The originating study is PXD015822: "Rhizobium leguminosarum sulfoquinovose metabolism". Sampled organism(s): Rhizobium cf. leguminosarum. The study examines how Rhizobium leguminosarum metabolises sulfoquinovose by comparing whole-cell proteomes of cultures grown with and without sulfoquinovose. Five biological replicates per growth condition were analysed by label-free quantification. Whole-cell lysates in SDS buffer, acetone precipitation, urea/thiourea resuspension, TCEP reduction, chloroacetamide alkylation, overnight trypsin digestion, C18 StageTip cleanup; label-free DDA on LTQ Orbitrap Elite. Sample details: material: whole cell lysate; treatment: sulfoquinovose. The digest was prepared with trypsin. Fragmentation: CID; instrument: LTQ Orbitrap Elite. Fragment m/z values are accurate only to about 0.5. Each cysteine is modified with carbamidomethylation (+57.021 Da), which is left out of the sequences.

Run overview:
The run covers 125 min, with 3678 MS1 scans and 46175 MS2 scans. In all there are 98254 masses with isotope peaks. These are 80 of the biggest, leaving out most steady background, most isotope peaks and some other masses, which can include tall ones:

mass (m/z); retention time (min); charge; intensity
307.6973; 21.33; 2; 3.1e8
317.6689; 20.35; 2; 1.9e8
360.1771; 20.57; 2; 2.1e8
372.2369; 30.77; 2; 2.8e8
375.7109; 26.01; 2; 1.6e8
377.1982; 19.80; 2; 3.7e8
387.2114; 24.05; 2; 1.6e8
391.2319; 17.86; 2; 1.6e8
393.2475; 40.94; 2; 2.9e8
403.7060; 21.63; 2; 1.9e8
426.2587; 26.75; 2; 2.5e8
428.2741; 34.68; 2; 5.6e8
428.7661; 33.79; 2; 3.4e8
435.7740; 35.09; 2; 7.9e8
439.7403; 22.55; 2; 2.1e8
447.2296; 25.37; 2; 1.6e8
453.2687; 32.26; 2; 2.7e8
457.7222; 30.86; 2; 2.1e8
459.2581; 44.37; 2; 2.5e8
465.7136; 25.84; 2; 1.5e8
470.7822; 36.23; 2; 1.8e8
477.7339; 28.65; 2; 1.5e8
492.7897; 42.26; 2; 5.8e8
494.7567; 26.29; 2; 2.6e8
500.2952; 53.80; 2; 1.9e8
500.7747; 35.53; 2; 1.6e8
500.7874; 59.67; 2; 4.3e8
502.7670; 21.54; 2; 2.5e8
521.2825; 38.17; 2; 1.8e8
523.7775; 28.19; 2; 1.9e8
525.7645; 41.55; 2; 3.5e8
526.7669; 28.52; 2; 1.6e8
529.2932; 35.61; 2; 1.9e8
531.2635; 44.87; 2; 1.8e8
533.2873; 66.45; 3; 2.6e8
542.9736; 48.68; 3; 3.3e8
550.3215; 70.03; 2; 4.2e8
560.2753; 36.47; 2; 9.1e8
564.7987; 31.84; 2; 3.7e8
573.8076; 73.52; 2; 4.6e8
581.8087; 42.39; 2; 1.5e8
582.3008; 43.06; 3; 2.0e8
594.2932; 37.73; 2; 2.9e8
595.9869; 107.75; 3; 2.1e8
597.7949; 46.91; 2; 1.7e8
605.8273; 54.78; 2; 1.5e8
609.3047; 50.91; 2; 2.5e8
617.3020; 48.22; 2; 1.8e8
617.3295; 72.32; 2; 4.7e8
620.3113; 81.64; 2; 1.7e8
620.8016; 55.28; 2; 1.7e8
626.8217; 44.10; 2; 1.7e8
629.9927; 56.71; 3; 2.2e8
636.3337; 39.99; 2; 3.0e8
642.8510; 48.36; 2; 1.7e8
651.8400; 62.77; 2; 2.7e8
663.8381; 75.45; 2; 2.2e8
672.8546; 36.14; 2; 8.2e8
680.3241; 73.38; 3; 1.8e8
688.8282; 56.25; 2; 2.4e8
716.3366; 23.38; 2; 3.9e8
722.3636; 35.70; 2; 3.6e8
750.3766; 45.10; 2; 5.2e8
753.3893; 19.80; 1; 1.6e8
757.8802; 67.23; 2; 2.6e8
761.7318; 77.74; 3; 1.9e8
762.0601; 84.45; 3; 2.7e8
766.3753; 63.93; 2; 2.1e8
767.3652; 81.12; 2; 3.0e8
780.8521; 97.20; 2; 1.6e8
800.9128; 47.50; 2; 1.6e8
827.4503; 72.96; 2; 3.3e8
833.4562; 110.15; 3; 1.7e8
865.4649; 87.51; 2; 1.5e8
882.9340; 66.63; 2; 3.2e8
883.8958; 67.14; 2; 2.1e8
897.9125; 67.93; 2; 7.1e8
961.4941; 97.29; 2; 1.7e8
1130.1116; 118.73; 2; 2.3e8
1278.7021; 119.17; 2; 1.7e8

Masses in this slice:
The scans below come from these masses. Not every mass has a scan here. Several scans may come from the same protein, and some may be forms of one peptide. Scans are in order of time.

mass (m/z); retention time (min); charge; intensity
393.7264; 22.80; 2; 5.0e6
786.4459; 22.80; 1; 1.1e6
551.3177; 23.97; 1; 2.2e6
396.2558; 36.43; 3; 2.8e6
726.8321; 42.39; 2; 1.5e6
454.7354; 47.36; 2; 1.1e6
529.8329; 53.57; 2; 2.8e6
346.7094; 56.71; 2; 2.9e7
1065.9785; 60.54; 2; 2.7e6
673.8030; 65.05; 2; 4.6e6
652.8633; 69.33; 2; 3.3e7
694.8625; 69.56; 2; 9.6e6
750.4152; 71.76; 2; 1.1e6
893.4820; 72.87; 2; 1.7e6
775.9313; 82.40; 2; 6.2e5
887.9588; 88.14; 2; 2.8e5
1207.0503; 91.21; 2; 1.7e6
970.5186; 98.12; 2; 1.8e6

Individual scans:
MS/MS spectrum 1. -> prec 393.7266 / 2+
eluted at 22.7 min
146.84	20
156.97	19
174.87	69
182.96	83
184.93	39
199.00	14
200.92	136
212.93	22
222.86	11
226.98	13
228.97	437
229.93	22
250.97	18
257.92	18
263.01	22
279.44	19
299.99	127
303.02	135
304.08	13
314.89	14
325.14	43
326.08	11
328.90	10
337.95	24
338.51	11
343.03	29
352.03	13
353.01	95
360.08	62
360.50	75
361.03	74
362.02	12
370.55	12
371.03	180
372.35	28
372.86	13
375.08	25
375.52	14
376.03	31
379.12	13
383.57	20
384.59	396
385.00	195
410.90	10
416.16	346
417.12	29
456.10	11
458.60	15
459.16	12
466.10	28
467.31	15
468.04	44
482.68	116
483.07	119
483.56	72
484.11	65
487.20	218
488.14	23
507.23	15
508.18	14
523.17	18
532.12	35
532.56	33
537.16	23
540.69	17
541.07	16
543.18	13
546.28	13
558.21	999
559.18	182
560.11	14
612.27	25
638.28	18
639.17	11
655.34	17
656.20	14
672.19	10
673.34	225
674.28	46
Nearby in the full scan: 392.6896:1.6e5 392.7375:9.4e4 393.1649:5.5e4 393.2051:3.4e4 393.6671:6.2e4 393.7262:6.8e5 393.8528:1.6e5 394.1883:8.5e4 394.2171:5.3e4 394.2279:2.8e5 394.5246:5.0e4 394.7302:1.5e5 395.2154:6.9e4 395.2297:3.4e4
Proposed sequence: IDAALQR
Certainty: fairly confident, 90%
From: RNA polymerase-binding transcription factor DksA (dksA, A0A1S9GPZ1, Rhizobium laguerreae)
Fragment matches: 174.87 is y_1+; 303.02 is y_2+; 416.16 is y_3+; 487.20 is y_4+; 558.21 is y_5+; 673.34 is y_6+; 228.97 is b_2+; 299.99 is b_3+; 371.03 is b_4+; 484.11 is b_5+; 612.27 is b_6+; 353.01 is b_4-H2O+; 466.10 is b_5-H2O+; 200.92 is a_2+; 343.03 is a_4+; 384.59 is p-H2O++; 417.12 is y_3+ 13C; 488.14 is y_4+ 13C; 559.18 is y_5+ 13C; 674.28 is y_6+ 13C

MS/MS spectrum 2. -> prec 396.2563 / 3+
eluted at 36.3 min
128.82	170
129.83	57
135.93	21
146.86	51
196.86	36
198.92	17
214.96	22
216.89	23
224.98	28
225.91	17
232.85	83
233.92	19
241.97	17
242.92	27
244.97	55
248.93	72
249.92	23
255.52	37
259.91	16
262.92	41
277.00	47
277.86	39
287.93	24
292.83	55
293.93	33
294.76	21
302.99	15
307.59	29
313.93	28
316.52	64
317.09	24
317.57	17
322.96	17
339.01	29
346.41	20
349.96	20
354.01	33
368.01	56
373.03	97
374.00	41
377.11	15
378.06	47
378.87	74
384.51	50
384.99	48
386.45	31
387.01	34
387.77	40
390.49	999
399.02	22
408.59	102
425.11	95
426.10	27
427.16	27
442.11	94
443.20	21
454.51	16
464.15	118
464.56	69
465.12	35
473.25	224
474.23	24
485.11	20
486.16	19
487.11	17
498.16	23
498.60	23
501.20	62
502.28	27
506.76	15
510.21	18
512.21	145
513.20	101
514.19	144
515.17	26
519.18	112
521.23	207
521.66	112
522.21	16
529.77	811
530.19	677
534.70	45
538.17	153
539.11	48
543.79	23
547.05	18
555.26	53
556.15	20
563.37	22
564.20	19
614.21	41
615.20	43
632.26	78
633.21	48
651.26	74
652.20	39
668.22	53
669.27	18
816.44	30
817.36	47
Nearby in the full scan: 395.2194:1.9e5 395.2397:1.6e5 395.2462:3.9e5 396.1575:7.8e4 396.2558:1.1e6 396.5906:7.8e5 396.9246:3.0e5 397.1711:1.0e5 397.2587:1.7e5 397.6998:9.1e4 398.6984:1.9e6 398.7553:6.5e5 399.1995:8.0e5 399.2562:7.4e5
Proposed sequence: KIEAIIKPFK
Certainty: confident, 99%
From: Nitrogen regulatory protein P-II (glnB, P09827, Rhizobium leguminosarum)
Fragment matches: 519.18 is y_4+; 632.26 is y_5+; 816.44 is y_7+; 408.59 is y_7++; 473.25 is y_8++; 529.77 is y_9++; 442.11 is b_4+; 555.26 is b_5+; 668.22 is b_6+; 464.15 is y_8-H2O++; 425.11 is b_4-NH3+; 538.17 is b_5-NH3+; 373.03 is y_6++ or y_3-H2O+; 512.21 is b_9-NH3++ or b_9-H2O++; 390.49 is p-H2O+++; 426.10 is b_4-NH3+ 13C; 443.20 is b_4+ 13C; 539.11 is b_5-NH3+ 13C; 556.15 is b_5+ 13C; 669.27 is b_6+ 13C

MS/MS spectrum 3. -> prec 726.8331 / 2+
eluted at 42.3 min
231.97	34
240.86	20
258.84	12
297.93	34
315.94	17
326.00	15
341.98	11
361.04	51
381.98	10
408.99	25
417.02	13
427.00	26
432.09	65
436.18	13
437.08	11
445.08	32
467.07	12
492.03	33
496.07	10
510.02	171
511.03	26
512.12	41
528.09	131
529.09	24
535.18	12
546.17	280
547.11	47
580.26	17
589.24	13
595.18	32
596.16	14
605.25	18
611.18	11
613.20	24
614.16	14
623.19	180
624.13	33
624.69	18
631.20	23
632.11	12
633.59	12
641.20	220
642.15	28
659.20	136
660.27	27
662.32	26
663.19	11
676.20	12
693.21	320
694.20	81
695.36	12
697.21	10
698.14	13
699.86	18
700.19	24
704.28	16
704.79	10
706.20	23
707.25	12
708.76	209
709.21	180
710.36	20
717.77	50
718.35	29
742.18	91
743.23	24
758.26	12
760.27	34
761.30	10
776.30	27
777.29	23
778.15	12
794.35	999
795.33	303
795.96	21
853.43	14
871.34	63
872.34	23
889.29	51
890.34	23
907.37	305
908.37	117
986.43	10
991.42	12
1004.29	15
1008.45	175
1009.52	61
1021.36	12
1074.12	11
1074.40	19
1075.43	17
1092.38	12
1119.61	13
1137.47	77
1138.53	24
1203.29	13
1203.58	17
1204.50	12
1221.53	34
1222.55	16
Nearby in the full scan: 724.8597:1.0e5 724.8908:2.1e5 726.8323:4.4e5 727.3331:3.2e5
Proposed sequence: EGEETITFNAEGR
Certainty: confident, 99%
From: DUF4440 domain-containing protein (BMW22_16225, A0A1L3ZBG5, Rhizobium leguminosarum)
Fragment matches: 231.97 is y_2+; 361.04 is y_3+; 432.09 is y_4+; 693.21 is y_6+; 794.35 is y_7+; 907.37 is y_8+; 1008.45 is y_9+; 1137.47 is y_10+; 662.32 is y_12++; 445.08 is b_4+; 659.20 is b_6+; 760.27 is b_7+; 1221.53 is b_11+; 776.30 is y_7-H2O+; 297.93 is b_3-H2O+; 427.00 is b_4-H2O+; 528.09 is b_5-H2O+; 641.20 is b_6-H2O+; 742.18 is b_7-H2O+; 631.20 is a_6+; 546.17 is b_5+ or y_5+; 717.77 is p-H2O++; 529.09 is b_5-H2O+ 13C; 642.15 is b_6-H2O+ 13C; 660.27 is b_6+ 13C; 694.20 is y_6+ 13C; 761.30 is b_7+ 13C; 795.33 is y_7+ 13C; 908.37 is y_8+ 13C; 1009.52 is y_9+ 13C; 1138.53 is y_10+ 13C; 1222.55 is b_11+ 13C

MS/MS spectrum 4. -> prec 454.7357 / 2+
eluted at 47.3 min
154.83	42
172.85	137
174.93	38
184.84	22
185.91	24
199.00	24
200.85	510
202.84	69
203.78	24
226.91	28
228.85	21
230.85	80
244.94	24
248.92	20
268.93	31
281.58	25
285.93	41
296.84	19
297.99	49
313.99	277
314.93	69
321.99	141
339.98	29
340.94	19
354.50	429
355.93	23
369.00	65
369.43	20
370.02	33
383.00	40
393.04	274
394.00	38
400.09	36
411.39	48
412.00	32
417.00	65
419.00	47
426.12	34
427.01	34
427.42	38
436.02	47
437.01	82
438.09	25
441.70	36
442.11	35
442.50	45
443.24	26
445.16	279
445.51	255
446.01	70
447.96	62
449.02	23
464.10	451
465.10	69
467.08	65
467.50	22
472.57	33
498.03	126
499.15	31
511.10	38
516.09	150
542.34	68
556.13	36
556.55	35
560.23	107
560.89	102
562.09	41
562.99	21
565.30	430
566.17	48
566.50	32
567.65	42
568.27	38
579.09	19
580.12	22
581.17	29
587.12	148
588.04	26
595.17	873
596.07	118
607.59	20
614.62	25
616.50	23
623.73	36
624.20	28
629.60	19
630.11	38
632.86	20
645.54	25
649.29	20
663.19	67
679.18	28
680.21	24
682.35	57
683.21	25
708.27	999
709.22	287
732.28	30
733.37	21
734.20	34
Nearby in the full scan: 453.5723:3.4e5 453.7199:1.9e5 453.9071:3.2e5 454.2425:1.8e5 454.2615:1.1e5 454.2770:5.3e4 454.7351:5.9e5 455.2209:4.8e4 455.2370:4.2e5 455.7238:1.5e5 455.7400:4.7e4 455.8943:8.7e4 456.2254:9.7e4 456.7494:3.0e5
Proposed sequence: AEIMAAFR
Certainty: confident, 99%
From: DUF4440 domain-containing protein (BMW22_16225, A0A1L3ZBG5, Rhizobium leguminosarum)
Fragment matches: 174.93 is y_1+; 321.99 is y_2+; 393.04 is y_3+; 464.10 is y_4+; 595.17 is y_5+; 708.27 is y_6+; 354.50 is y_6++; 200.85 is b_2+; 313.99 is b_3+; 445.16 is b_4+; 516.09 is b_5+; 587.12 is b_6+; 734.20 is b_7+; 498.03 is b_5-H2O+; 172.85 is a_2+; 445.51 is p-H2O++; 394.00 is y_3+ 13C; 465.10 is y_4+ 13C; 499.15 is b_5-H2O+ 13C; 588.04 is b_6+ 13C; 596.07 is y_5+ 13C; 709.22 is y_6+ 13C

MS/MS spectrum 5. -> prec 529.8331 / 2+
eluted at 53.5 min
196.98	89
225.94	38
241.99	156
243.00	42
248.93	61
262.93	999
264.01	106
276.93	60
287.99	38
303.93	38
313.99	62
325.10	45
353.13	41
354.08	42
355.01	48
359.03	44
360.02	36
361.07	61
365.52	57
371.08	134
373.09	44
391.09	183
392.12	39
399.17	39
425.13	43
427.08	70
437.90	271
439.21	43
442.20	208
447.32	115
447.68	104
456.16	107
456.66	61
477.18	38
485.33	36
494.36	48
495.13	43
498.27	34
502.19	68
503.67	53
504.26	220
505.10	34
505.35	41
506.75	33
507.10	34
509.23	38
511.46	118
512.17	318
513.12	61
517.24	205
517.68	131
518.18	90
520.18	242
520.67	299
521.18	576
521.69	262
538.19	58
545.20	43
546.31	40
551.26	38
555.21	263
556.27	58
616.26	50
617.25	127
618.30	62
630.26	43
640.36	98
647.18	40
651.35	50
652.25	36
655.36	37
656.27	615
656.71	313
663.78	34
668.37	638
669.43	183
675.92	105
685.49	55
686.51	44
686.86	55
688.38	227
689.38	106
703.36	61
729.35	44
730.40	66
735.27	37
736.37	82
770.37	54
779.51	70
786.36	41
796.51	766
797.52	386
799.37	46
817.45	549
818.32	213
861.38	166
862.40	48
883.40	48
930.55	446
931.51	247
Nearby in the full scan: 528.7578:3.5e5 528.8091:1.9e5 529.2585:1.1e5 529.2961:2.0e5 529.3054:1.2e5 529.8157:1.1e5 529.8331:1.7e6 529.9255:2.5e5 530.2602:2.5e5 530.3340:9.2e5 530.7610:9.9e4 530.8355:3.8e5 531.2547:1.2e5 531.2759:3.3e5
Relative to scan 2, the neutral mass is about 128.10 Da lighter. Recurring here: that scan's b_4+, b_5+ and b_6+. Moved by the same mass: scan 2's y_4+ to 391.09 (y_3+ here), y_5+ to 504.26 (y_4+ here), y_7+ to 688.38 (y_6+ here).
Proposed sequence: KIEAIIKPF
Certainty: confident, 99%
From: Nitrogen regulatory protein P-II (glnB, P09827, Rhizobium leguminosarum)
Fragment matches: 262.93 is y_2+; 391.09 is y_3+; 504.26 is y_4+; 617.25 is y_5+; 688.38 is y_6+; 817.45 is y_7+; 930.55 is y_8+; 241.99 is b_2+; 371.08 is b_3+; 442.20 is b_4+; 555.21 is b_5+; 668.37 is b_6+; 796.51 is b_7+; 447.32 is b_8++; 799.37 is y_7-H2O+; 353.13 is b_3-H2O+; 354.08 is b_3-NH3+; 651.35 is b_6-NH3+; 779.51 is b_7-NH3+; 640.36 is a_6+; 521.18 is p-H2O++; 392.12 is y_3+ 13C; 505.10 is y_4+ 13C; 556.27 is b_5+ 13C; 618.30 is y_5+ 13C; 669.43 is b_6+ 13C; 689.38 is y_6+ 13C; 797.52 is b_7+ 13C; 818.32 is y_7+ 13C; 931.51 is y_8+ 13C

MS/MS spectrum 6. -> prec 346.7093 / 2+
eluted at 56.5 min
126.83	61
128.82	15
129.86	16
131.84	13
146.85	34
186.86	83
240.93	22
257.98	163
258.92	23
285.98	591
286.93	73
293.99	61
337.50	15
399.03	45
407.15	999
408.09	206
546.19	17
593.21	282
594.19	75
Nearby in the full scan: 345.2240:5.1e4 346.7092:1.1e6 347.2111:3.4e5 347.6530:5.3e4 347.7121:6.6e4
Proposed sequence: no reliable match

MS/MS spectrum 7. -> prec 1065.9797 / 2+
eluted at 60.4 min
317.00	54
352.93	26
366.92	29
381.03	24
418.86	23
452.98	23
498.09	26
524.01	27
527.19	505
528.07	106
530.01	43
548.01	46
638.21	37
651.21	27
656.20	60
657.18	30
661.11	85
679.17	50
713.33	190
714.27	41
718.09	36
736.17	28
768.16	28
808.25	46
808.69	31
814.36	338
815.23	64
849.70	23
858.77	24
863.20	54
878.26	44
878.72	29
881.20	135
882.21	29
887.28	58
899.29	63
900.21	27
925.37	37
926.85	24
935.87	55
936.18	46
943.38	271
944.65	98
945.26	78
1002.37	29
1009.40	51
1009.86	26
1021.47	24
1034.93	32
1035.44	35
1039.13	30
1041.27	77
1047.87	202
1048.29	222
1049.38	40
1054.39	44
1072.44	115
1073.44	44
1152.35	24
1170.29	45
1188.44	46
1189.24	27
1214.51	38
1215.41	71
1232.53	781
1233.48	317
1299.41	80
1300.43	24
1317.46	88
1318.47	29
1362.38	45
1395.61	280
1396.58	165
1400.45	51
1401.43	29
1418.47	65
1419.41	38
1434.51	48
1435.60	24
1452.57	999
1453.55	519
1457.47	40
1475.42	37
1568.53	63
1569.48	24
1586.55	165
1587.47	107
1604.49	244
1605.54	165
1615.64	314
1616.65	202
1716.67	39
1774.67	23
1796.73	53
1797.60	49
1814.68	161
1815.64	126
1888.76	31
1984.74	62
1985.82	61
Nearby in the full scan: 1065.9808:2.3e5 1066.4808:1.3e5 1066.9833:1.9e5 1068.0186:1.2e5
Proposed sequence: IEDGTYGYCEETGEPIGLK
Certainty: confident, 99%
From: RNA polymerase-binding transcription factor DksA (dksA, A0A1S9GPZ1, Rhizobium laguerreae)
Fragment matches: 317.00 is y_3+; 527.19 is y_5+; 656.20 is y_6+; 713.33 is y_7+; 814.36 is y_8+; 943.38 is y_9+; 1072.44 is y_10+; 1232.53 is y_11+; 1395.61 is y_12+; 1452.57 is y_13+; 1615.64 is y_14+; 808.25 is y_14++; 1716.67 is y_15+; 858.77 is y_15++; 887.28 is y_16++; 1888.76 is y_17+; 944.65 is y_17++; 1009.40 is y_18++; 679.17 is b_6+; 736.17 is b_7+; 899.29 is b_8+; 1188.44 is b_10+; 1317.46 is b_11+; 1418.47 is b_12+; 1475.42 is b_13+; 1604.49 is b_14+; 1814.68 is b_16+; 1984.74 is b_18+; 638.21 is y_6-H2O+; 925.37 is y_9-H2O+; 1054.39 is y_10-H2O+; 1214.51 is y_11-H2O+; 1215.41 is y_11-NH3+; 1434.51 is y_13-H2O+; 498.09 is b_5-H2O+; 661.11 is b_6-H2O+; 881.20 is b_8-H2O+; 1041.27 is b_9-H2O+; 1170.29 is b_10-H2O+; 1299.41 is b_11-H2O+; 1400.45 is b_12-H2O+; 1457.47 is b_13-H2O+; 1586.55 is b_14-H2O+; 1796.73 is b_16-H2O+; 651.21 is a_6+; 528.07 is y_5+ 13C; 657.18 is y_6+ 13C; 714.27 is y_7+ 13C; 815.23 is y_8+ 13C; 882.21 is b_8-H2O+ 13C; 900.21 is b_8+ 13C; 1073.44 is y_10+ 13C; 1189.24 is b_10+ 13C; 1233.48 is y_11+ 13C; 1300.43 is b_11-H2O+ 13C; 1318.47 is b_11+ 13C; 1396.58 is y_12+ 13C; 1401.43 is b_12-H2O+ 13C; 1419.41 is b_12+ 13C; 1453.55 is y_13+ 13C; 1587.47 is b_14-H2O+ 13C; 1605.54 is b_14+ 13C; 1616.65 is y_14+ 13C; 1797.60 is b_16-H2O+ 13C; 1815.64 is b_16+ 13C; 1985.82 is b_18+ 13C

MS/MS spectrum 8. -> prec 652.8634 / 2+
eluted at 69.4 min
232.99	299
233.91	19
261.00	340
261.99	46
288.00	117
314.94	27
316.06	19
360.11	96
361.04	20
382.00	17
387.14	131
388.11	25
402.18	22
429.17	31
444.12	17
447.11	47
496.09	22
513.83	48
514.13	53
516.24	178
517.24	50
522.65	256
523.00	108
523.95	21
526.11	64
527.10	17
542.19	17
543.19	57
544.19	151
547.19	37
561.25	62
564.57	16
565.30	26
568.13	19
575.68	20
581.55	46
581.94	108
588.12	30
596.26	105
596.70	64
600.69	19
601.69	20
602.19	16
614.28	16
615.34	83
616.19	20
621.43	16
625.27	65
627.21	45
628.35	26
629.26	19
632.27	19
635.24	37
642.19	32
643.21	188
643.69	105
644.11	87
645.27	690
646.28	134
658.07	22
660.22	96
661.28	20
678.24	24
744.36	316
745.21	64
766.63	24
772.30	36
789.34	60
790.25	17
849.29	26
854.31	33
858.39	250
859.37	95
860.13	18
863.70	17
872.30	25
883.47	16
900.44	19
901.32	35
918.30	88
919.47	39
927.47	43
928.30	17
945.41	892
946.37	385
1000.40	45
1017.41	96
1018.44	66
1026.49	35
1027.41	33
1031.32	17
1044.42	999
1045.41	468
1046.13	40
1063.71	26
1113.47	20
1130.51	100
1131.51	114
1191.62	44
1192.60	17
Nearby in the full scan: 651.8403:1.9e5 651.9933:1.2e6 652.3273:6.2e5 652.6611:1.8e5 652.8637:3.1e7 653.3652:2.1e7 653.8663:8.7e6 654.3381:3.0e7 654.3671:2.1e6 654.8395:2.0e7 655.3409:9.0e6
Proposed sequence: IFVSNVEEVIR
Certainty: confident, 99%
From: Nitrogen regulatory protein P-II (glnB, P09827, Rhizobium leguminosarum)
Fragment matches: 288.00 is y_2+; 387.14 is y_3+; 516.24 is y_4+; 645.27 is y_5+; 744.36 is y_6+; 858.39 is y_7+; 945.41 is y_8+; 1044.42 is y_9+; 522.65 is y_9++; 1191.62 is y_10+; 596.26 is y_10++; 261.00 is b_2+; 360.11 is b_3+; 447.11 is b_4+; 561.25 is b_5+; 660.22 is b_6+; 789.34 is b_7+; 918.30 is b_8+; 1017.41 is b_9+; 1130.51 is b_10+; 627.21 is y_5-H2O+; 927.47 is y_8-H2O+; 1026.49 is y_9-H2O+; 429.17 is b_4-H2O+; 543.19 is b_5-H2O+; 544.19 is b_5-NH3+; 642.19 is b_6-H2O+; 643.21 is b_6-NH3+; 772.30 is b_7-NH3+; 901.32 is b_8-NH3+; 1000.40 is b_9-NH3+; 232.99 is a_2+; 643.69 is p-H2O++; 361.04 is b_3+ 13C; 388.11 is y_3+ 13C; 517.24 is y_4+ 13C; 646.28 is y_5+ 13C; 661.28 is b_6+ 13C; 745.21 is y_6+ 13C; 790.25 is b_7+ 13C; 859.37 is y_7+ 13C; 919.47 is b_8+ 13C; 946.37 is y_8+ 13C; 1018.44 is b_9+ 13C; 1045.41 is y_9+ 13C; 1192.60 is y_10+ 13C

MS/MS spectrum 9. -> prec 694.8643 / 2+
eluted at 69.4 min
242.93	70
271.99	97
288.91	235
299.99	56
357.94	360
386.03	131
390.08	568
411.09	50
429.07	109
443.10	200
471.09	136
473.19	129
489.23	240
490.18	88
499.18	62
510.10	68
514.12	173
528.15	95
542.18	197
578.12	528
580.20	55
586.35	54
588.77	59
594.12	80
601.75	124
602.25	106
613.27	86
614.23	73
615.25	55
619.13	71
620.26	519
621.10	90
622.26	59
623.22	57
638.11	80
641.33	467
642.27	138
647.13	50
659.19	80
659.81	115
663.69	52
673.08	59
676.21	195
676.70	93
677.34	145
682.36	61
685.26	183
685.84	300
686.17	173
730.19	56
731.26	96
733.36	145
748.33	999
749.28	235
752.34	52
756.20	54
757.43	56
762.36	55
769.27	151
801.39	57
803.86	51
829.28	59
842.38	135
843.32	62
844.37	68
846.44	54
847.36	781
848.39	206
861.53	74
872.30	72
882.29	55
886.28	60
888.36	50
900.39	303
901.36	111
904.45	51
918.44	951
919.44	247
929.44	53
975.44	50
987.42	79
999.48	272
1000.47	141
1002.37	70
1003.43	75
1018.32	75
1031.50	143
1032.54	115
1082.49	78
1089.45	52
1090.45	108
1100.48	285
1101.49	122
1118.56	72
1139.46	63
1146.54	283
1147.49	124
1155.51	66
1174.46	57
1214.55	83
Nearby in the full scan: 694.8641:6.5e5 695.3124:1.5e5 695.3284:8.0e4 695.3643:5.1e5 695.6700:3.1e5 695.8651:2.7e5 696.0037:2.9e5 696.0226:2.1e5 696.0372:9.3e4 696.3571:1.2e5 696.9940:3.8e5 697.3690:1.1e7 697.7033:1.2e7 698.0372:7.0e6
Proposed sequence: LEDIAVQMVTGGR
Certainty: confident, 99%
From: Fructose-bisphosphate aldolase (HLI17_03965, A0A7Y2R1E2, Rhizobium laguerreae)
Fragment matches: 390.08 is y_4+; 489.23 is y_5+; 620.26 is y_6+; 748.33 is y_7+; 847.36 is y_8+; 918.44 is y_9+; 1031.50 is y_10+; 1146.54 is y_11+; 242.93 is b_2+; 357.94 is b_3+; 471.09 is b_4+; 542.18 is b_5+; 641.33 is b_6+; 769.27 is b_7+; 900.39 is b_8+; 999.48 is b_9+; 1100.48 is b_10+; 1214.55 is b_12+; 602.25 is y_6-H2O+; 731.26 is y_7-NH3+; 829.28 is y_8-H2O+; 752.34 is b_7-NH3+; 882.29 is b_8-H2O+; 1082.49 is b_10-H2O+; 1139.46 is b_11-H2O+; 443.10 is a_4+; 613.27 is a_6+; 685.84 is p-H2O++; 490.18 is y_5+ 13C; 621.10 is y_6+ 13C; 642.27 is b_6+ 13C; 749.28 is y_7+ 13C; 848.39 is y_8+ 13C; 919.44 is y_9+ 13C; 1000.47 is b_9+ 13C; 1032.54 is y_10+ 13C; 1101.49 is b_10+ 13C; 1147.49 is y_11+ 13C

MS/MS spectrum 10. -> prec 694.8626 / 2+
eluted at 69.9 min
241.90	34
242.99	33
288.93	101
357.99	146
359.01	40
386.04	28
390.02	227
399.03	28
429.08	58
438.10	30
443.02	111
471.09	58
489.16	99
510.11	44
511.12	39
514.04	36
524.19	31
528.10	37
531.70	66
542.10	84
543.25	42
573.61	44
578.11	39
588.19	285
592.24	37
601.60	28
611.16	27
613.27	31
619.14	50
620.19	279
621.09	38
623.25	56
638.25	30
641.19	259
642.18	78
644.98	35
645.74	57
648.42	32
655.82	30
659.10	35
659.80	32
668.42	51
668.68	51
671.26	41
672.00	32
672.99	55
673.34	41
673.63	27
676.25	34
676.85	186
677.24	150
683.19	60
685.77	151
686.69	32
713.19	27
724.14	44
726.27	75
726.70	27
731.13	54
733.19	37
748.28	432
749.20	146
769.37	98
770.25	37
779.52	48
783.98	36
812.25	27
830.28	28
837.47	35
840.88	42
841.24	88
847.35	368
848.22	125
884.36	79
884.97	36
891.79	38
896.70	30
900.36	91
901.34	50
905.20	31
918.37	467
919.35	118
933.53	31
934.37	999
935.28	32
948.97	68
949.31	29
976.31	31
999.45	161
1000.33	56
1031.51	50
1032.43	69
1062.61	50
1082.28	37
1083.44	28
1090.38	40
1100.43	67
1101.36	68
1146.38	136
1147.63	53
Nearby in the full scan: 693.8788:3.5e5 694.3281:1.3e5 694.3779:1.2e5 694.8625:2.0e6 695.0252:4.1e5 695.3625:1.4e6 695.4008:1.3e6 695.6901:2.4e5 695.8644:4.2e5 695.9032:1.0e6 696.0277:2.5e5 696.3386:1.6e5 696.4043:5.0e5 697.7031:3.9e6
Same precursor as scan 9. Recurring here: scan 9's y_4+, y_5+, y_6+, y_7+, y_8+, y_9+, y_10+ and y_11+.
Proposed sequence: LEDIAVQMVTGGR
Certainty: confident, 99%
From: Fructose-bisphosphate aldolase (HLI17_03965, A0A7Y2R1E2, Rhizobium laguerreae)
Fragment matches: 288.93 is y_3+; 390.02 is y_4+; 489.16 is y_5+; 620.19 is y_6+; 748.28 is y_7+; 847.35 is y_8+; 918.37 is y_9+; 1031.51 is y_10+; 1146.38 is y_11+; 357.99 is b_3+; 471.09 is b_4+; 542.10 is b_5+; 641.19 is b_6+; 769.37 is b_7+; 900.36 is b_8+; 999.45 is b_9+; 1100.43 is b_10+; 830.28 is y_8-NH3+; 524.19 is b_5-H2O+; 623.25 is b_6-H2O+; 685.77 is p-H2O++; 359.01 is b_3+ 13C; 621.09 is y_6+ 13C; 642.18 is b_6+ 13C; 749.20 is y_7+ 13C; 770.25 is b_7+ 13C; 848.22 is y_8+ 13C; 919.35 is y_9+ 13C; 1000.33 is b_9+ 13C

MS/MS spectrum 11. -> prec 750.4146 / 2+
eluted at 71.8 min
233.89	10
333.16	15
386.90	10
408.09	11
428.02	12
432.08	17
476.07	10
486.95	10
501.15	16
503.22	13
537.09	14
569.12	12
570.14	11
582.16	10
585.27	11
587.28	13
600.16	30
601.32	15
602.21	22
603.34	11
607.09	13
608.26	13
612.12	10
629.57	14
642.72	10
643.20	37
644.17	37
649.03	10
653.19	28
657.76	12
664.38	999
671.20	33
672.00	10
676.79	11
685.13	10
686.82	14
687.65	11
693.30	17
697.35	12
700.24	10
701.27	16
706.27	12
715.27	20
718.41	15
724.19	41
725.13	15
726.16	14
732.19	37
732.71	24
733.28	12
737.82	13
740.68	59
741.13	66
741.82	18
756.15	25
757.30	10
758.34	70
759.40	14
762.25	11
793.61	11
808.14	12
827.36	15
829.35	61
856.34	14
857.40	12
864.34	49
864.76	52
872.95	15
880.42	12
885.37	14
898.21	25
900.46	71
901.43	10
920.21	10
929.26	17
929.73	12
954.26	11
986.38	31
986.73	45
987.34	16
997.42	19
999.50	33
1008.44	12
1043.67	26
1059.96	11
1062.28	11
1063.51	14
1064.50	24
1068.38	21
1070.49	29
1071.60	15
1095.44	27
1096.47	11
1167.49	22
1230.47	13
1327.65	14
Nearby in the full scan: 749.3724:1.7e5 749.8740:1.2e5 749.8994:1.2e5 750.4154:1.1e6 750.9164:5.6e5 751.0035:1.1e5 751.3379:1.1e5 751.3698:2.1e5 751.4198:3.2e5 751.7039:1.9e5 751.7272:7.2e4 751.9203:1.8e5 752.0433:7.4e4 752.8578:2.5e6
Proposed sequence: TAPCAVAAGVVAVVSK
Certainty: confident, 99%
From: Lipase (A4A59_19810, A0A154IHL2, Rhizobium leguminosarum)
Fragment matches: 602.21 is y_6+; 758.34 is y_8+; 829.35 is y_9+; 900.46 is y_10+; 999.50 is y_11+; 1070.49 is y_12+; 664.38 is y_14++; 600.16 is b_6+; 671.20 is b_7+; 898.21 is b_10+; 1068.38 is b_12+; 1167.49 is b_13+; 653.19 is b_7-H2O+; 724.19 is b_8-H2O+; 643.20 is a_7+; 601.32 is b_6+ 13C; 603.34 is y_6+ 13C; 672.00 is b_7+ 13C; 725.13 is b_8-H2O+ 13C; 759.40 is y_8+ 13C; 901.43 is y_10+ 13C; 1071.60 is y_12+ 13C

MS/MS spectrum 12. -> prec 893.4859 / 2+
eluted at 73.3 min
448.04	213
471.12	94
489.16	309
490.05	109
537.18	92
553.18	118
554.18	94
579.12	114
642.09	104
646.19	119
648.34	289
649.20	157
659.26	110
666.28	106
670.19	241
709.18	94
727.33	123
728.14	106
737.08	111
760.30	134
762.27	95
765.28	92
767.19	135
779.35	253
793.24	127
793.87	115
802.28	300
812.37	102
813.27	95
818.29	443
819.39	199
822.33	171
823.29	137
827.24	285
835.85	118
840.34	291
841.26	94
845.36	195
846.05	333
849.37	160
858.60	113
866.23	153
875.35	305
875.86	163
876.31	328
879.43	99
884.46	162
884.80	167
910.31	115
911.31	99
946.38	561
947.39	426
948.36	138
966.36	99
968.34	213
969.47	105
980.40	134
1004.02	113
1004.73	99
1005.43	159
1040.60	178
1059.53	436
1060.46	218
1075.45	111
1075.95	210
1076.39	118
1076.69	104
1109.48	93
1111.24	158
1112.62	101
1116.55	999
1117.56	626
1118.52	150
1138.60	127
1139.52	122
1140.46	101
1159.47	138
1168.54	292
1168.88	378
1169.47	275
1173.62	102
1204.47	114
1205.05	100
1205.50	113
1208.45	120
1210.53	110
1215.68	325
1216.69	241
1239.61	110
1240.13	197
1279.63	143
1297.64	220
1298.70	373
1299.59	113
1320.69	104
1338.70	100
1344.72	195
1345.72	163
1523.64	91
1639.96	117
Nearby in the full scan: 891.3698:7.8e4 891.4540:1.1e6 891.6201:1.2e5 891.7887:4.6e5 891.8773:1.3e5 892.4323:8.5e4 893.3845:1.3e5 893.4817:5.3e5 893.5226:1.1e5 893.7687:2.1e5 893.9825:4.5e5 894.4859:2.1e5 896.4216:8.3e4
Proposed sequence: EALQEVGLQGITVTEAK
Certainty: confident, 99%
From: a variant or close relative of Nitrogen regulatory protein P-II (glnB, P09827, Rhizobium leguminosarum)
Fragment matches: 448.04 is y_4+; 648.34 is y_6+; 818.29 is y_8+; 946.38 is y_9+; 1059.53 is y_10+; 1116.55 is y_11+; 1215.68 is y_12+; 1344.72 is y_13+; 670.19 is b_6+; 727.33 is b_7+; 840.34 is b_8+; 968.34 is b_9+; 1138.60 is b_11+; 1239.61 is b_12+; 1338.70 is b_13+; 553.18 is b_5-H2O+; 709.18 is b_7-H2O+; 822.33 is b_8-H2O+; 1320.69 is b_13-H2O+; 884.46 is p-H2O++; 649.20 is y_6+ 13C; 819.39 is y_8+ 13C; 841.26 is b_8+ 13C; 947.39 is y_9+ 13C; 969.47 is b_9+ 13C; 1060.46 is y_10+ 13C; 1117.56 is y_11+ 13C; 1216.69 is y_12+ 13C; 1345.72 is y_13+ 13C

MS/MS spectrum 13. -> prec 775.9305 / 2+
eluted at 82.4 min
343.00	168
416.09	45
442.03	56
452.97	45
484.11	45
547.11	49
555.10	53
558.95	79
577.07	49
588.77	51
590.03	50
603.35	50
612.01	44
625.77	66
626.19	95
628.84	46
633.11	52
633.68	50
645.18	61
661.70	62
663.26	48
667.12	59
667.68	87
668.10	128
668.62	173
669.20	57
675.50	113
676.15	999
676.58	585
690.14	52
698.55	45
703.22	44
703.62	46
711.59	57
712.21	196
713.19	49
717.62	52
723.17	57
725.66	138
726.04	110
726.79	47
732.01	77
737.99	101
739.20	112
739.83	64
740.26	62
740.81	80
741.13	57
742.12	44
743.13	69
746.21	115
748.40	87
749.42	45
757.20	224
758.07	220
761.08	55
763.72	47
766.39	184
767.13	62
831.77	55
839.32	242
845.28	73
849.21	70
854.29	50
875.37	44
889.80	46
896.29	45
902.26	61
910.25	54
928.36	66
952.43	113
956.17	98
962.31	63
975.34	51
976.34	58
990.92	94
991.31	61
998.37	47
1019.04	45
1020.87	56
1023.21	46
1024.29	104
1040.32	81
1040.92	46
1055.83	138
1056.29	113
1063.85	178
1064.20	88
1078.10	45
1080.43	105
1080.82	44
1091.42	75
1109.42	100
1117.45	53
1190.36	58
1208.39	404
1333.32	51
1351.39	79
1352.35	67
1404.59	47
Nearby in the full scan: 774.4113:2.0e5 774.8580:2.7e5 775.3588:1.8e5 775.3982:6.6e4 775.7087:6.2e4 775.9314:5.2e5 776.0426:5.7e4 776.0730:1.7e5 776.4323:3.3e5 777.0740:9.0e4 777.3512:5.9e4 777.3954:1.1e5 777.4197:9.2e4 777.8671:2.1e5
Proposed sequence: ITAAGIVDAIAAAEHK
Certainty: tentative, 45%
From: Sugar ABC transporter ATP-binding protein (BA011_07070, A0A1B1C6U7, Rhizobium leguminosarum), if the peptide is right
Fragment matches: 484.11 is y_4+; 626.19 is y_6+; 739.20 is y_7+; 1024.29 is y_10+

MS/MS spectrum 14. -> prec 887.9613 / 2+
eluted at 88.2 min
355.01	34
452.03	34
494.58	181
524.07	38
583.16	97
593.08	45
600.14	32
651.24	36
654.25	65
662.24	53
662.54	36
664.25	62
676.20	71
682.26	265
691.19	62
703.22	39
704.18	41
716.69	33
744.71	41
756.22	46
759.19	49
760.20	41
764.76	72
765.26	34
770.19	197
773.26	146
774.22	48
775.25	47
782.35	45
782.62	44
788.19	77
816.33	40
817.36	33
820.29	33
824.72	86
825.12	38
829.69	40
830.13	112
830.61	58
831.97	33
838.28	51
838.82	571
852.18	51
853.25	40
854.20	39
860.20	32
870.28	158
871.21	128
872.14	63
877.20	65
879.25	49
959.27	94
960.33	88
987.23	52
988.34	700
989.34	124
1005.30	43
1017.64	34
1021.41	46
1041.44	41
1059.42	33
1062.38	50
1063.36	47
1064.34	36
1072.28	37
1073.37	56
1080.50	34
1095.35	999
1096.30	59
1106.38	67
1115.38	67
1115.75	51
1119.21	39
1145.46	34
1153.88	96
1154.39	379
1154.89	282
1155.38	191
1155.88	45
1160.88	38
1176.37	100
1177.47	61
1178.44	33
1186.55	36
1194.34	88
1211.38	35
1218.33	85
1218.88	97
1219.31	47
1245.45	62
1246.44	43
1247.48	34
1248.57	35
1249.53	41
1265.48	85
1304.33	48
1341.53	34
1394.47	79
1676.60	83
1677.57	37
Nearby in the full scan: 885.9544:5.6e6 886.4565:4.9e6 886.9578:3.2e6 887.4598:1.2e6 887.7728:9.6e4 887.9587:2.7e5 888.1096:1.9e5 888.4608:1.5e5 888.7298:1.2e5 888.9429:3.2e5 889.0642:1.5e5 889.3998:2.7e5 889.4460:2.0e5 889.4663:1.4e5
Proposed sequence: unidentified

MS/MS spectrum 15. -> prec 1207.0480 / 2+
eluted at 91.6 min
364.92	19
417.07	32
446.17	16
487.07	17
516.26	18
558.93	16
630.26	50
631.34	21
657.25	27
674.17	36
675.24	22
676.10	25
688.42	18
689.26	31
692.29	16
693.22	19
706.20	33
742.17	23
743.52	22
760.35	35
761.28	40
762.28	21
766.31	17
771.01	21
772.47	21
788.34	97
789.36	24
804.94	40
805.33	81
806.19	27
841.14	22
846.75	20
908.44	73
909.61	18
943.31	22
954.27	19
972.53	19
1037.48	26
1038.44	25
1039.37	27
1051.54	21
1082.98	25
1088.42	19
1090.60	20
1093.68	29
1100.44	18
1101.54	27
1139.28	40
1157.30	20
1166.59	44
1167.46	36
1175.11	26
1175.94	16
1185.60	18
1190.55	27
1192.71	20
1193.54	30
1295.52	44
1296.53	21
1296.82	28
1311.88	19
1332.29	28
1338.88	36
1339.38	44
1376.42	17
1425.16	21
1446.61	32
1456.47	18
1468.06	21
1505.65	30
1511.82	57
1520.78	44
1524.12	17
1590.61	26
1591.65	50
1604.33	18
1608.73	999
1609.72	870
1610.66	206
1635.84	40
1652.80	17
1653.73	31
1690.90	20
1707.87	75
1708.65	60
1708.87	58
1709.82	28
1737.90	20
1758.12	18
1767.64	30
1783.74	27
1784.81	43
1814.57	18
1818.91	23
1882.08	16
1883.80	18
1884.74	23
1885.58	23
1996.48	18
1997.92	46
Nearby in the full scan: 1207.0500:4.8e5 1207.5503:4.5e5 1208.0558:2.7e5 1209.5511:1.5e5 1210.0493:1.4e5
Proposed sequence: IDLSNYVPSEEEEFMNVNQR
Certainty: confident, 99%
From: RNA polymerase-binding transcription factor DksA (dksA, A0A1S9GPZ1, Rhizobium laguerreae)
Fragment matches: 417.07 is y_3+; 516.26 is y_4+; 630.26 is y_5+; 761.28 is y_6+; 908.44 is y_7+; 1037.48 is y_8+; 1166.59 is y_9+; 1295.52 is y_10+; 1608.73 is y_13+; 804.94 is y_13++; 1707.87 is y_14+; 706.20 is b_6+; 805.33 is b_7+; 1505.65 is b_13+; 1783.74 is b_15+; 1590.61 is y_13-H2O+; 1591.65 is y_13-NH3+; 689.26 is b_6-NH3+; 788.34 is b_7-NH3+; 1101.54 is b_10-NH3+; 631.34 is y_5+ 13C; 762.28 is y_6+ 13C; 789.36 is b_7-NH3+ 13C; 806.19 is b_7+ 13C; 909.61 is y_7+ 13C; 1167.46 is y_9+ 13C; 1296.53 is y_10+ 13C; 1609.72 is y_13+ 13C

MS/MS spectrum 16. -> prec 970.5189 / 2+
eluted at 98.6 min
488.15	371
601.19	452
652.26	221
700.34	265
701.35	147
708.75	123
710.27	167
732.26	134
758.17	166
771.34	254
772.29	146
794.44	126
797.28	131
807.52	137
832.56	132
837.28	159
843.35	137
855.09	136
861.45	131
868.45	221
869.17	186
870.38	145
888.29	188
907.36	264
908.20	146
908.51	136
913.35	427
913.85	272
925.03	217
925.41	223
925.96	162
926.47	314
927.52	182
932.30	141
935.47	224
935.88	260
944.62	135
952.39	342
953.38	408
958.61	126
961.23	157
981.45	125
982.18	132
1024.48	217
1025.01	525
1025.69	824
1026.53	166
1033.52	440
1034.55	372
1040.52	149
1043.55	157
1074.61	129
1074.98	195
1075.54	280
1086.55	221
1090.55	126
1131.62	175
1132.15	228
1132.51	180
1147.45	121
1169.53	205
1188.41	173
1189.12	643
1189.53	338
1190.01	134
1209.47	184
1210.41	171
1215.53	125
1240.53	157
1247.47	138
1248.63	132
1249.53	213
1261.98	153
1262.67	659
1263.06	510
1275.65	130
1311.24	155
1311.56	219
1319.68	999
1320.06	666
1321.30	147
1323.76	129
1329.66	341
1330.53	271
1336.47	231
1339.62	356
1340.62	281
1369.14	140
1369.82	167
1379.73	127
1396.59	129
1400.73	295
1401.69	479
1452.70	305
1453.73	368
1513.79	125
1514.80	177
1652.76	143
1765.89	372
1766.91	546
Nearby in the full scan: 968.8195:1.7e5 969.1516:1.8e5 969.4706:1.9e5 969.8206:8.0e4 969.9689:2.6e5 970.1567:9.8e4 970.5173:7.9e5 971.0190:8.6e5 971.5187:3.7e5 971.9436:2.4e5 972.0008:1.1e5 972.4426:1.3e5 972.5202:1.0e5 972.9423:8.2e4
Proposed sequence: VEVVLADENAEAVIEAIR
Certainty: confident, 99%
From: Nitrogen regulatory protein P-II (glnB, P09827, Rhizobium leguminosarum)
Fragment matches: 488.15 is y_4+; 601.19 is y_5+; 700.34 is y_6+; 771.34 is y_7+; 1329.66 is y_12+; 1400.73 is y_13+; 1513.79 is y_14+; 1040.52 is b_10+; 1169.53 is b_11+; 1240.53 is b_12+; 1339.62 is b_13+; 1452.70 is b_14+; 1652.76 is b_16+; 1765.89 is b_17+; 952.39 is b_9-NH3+; 701.35 is y_6+ 13C; 772.29 is y_7+ 13C; 1330.53 is y_12+ 13C; 1340.62 is b_13+ 13C

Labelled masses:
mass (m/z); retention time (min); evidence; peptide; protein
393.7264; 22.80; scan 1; IDAALQR; dksA
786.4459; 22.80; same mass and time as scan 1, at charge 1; IDAALQR; dksA
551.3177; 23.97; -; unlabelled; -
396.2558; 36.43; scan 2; KIEAIIKPFK; glnB
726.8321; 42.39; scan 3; EGEETITFNAEGR; DUF4440 domain-containing protein (A0A1L3ZBG5)
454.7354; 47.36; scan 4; AEIMAAFR; DUF4440 domain-containing protein (A0A1L3ZBG5)
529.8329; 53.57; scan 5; KIEAIIKPF; glnB
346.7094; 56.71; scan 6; unlabelled; -
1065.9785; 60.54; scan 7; IEDGTYGYCEETGEPIGLK; dksA
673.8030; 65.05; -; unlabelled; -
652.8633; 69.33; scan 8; IFVSNVEEVIR; glnB
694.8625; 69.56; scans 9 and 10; LEDIAVQMVTGGR; Fructose-bisphosphate aldolase (A0A7Y2R1E2)
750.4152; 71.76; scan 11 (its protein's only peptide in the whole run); TAPCAVAAGVVAVVSK; Lipase (A0A154IHL2) (rests on one peptide)
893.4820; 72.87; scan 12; EALQEVGLQGITVTEAK; a variant or close relative of glnB
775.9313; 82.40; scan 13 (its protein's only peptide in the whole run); ITAAGIVDAIAAAEHK (only a guess); Sugar ABC transporter ATP-binding protein (A0A1B1C6U7), if the peptide is right (rests on one peptide)
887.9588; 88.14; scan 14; unlabelled; -
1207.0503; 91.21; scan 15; IDLSNYVPSEEEEFMNVNQR; dksA
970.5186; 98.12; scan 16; VEVVLADENAEAVIEAIR; glnB

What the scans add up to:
- Scans 1, 7 and 15: 3 peptides of RNA polymerase-binding transcription factor DksA (dksA, A0A1S9GPZ1, Rhizobium laguerreae). These scans cover residues 5-24 and 86-111 of its 139 residues.
- Scans 2, 5, 8, 12 and 16: 5 peptides of Nitrogen regulatory protein P-II (glnB, P09827, Rhizobium leguminosarum) or of its close relatives.
- Scans 3 and 4: 2 peptides of DUF4440 domain-containing protein (BMW22_16225, A0A1L3ZBG5, Rhizobium leguminosarum). These scans cover residues 46-53 and 97-109 of its 121 residues.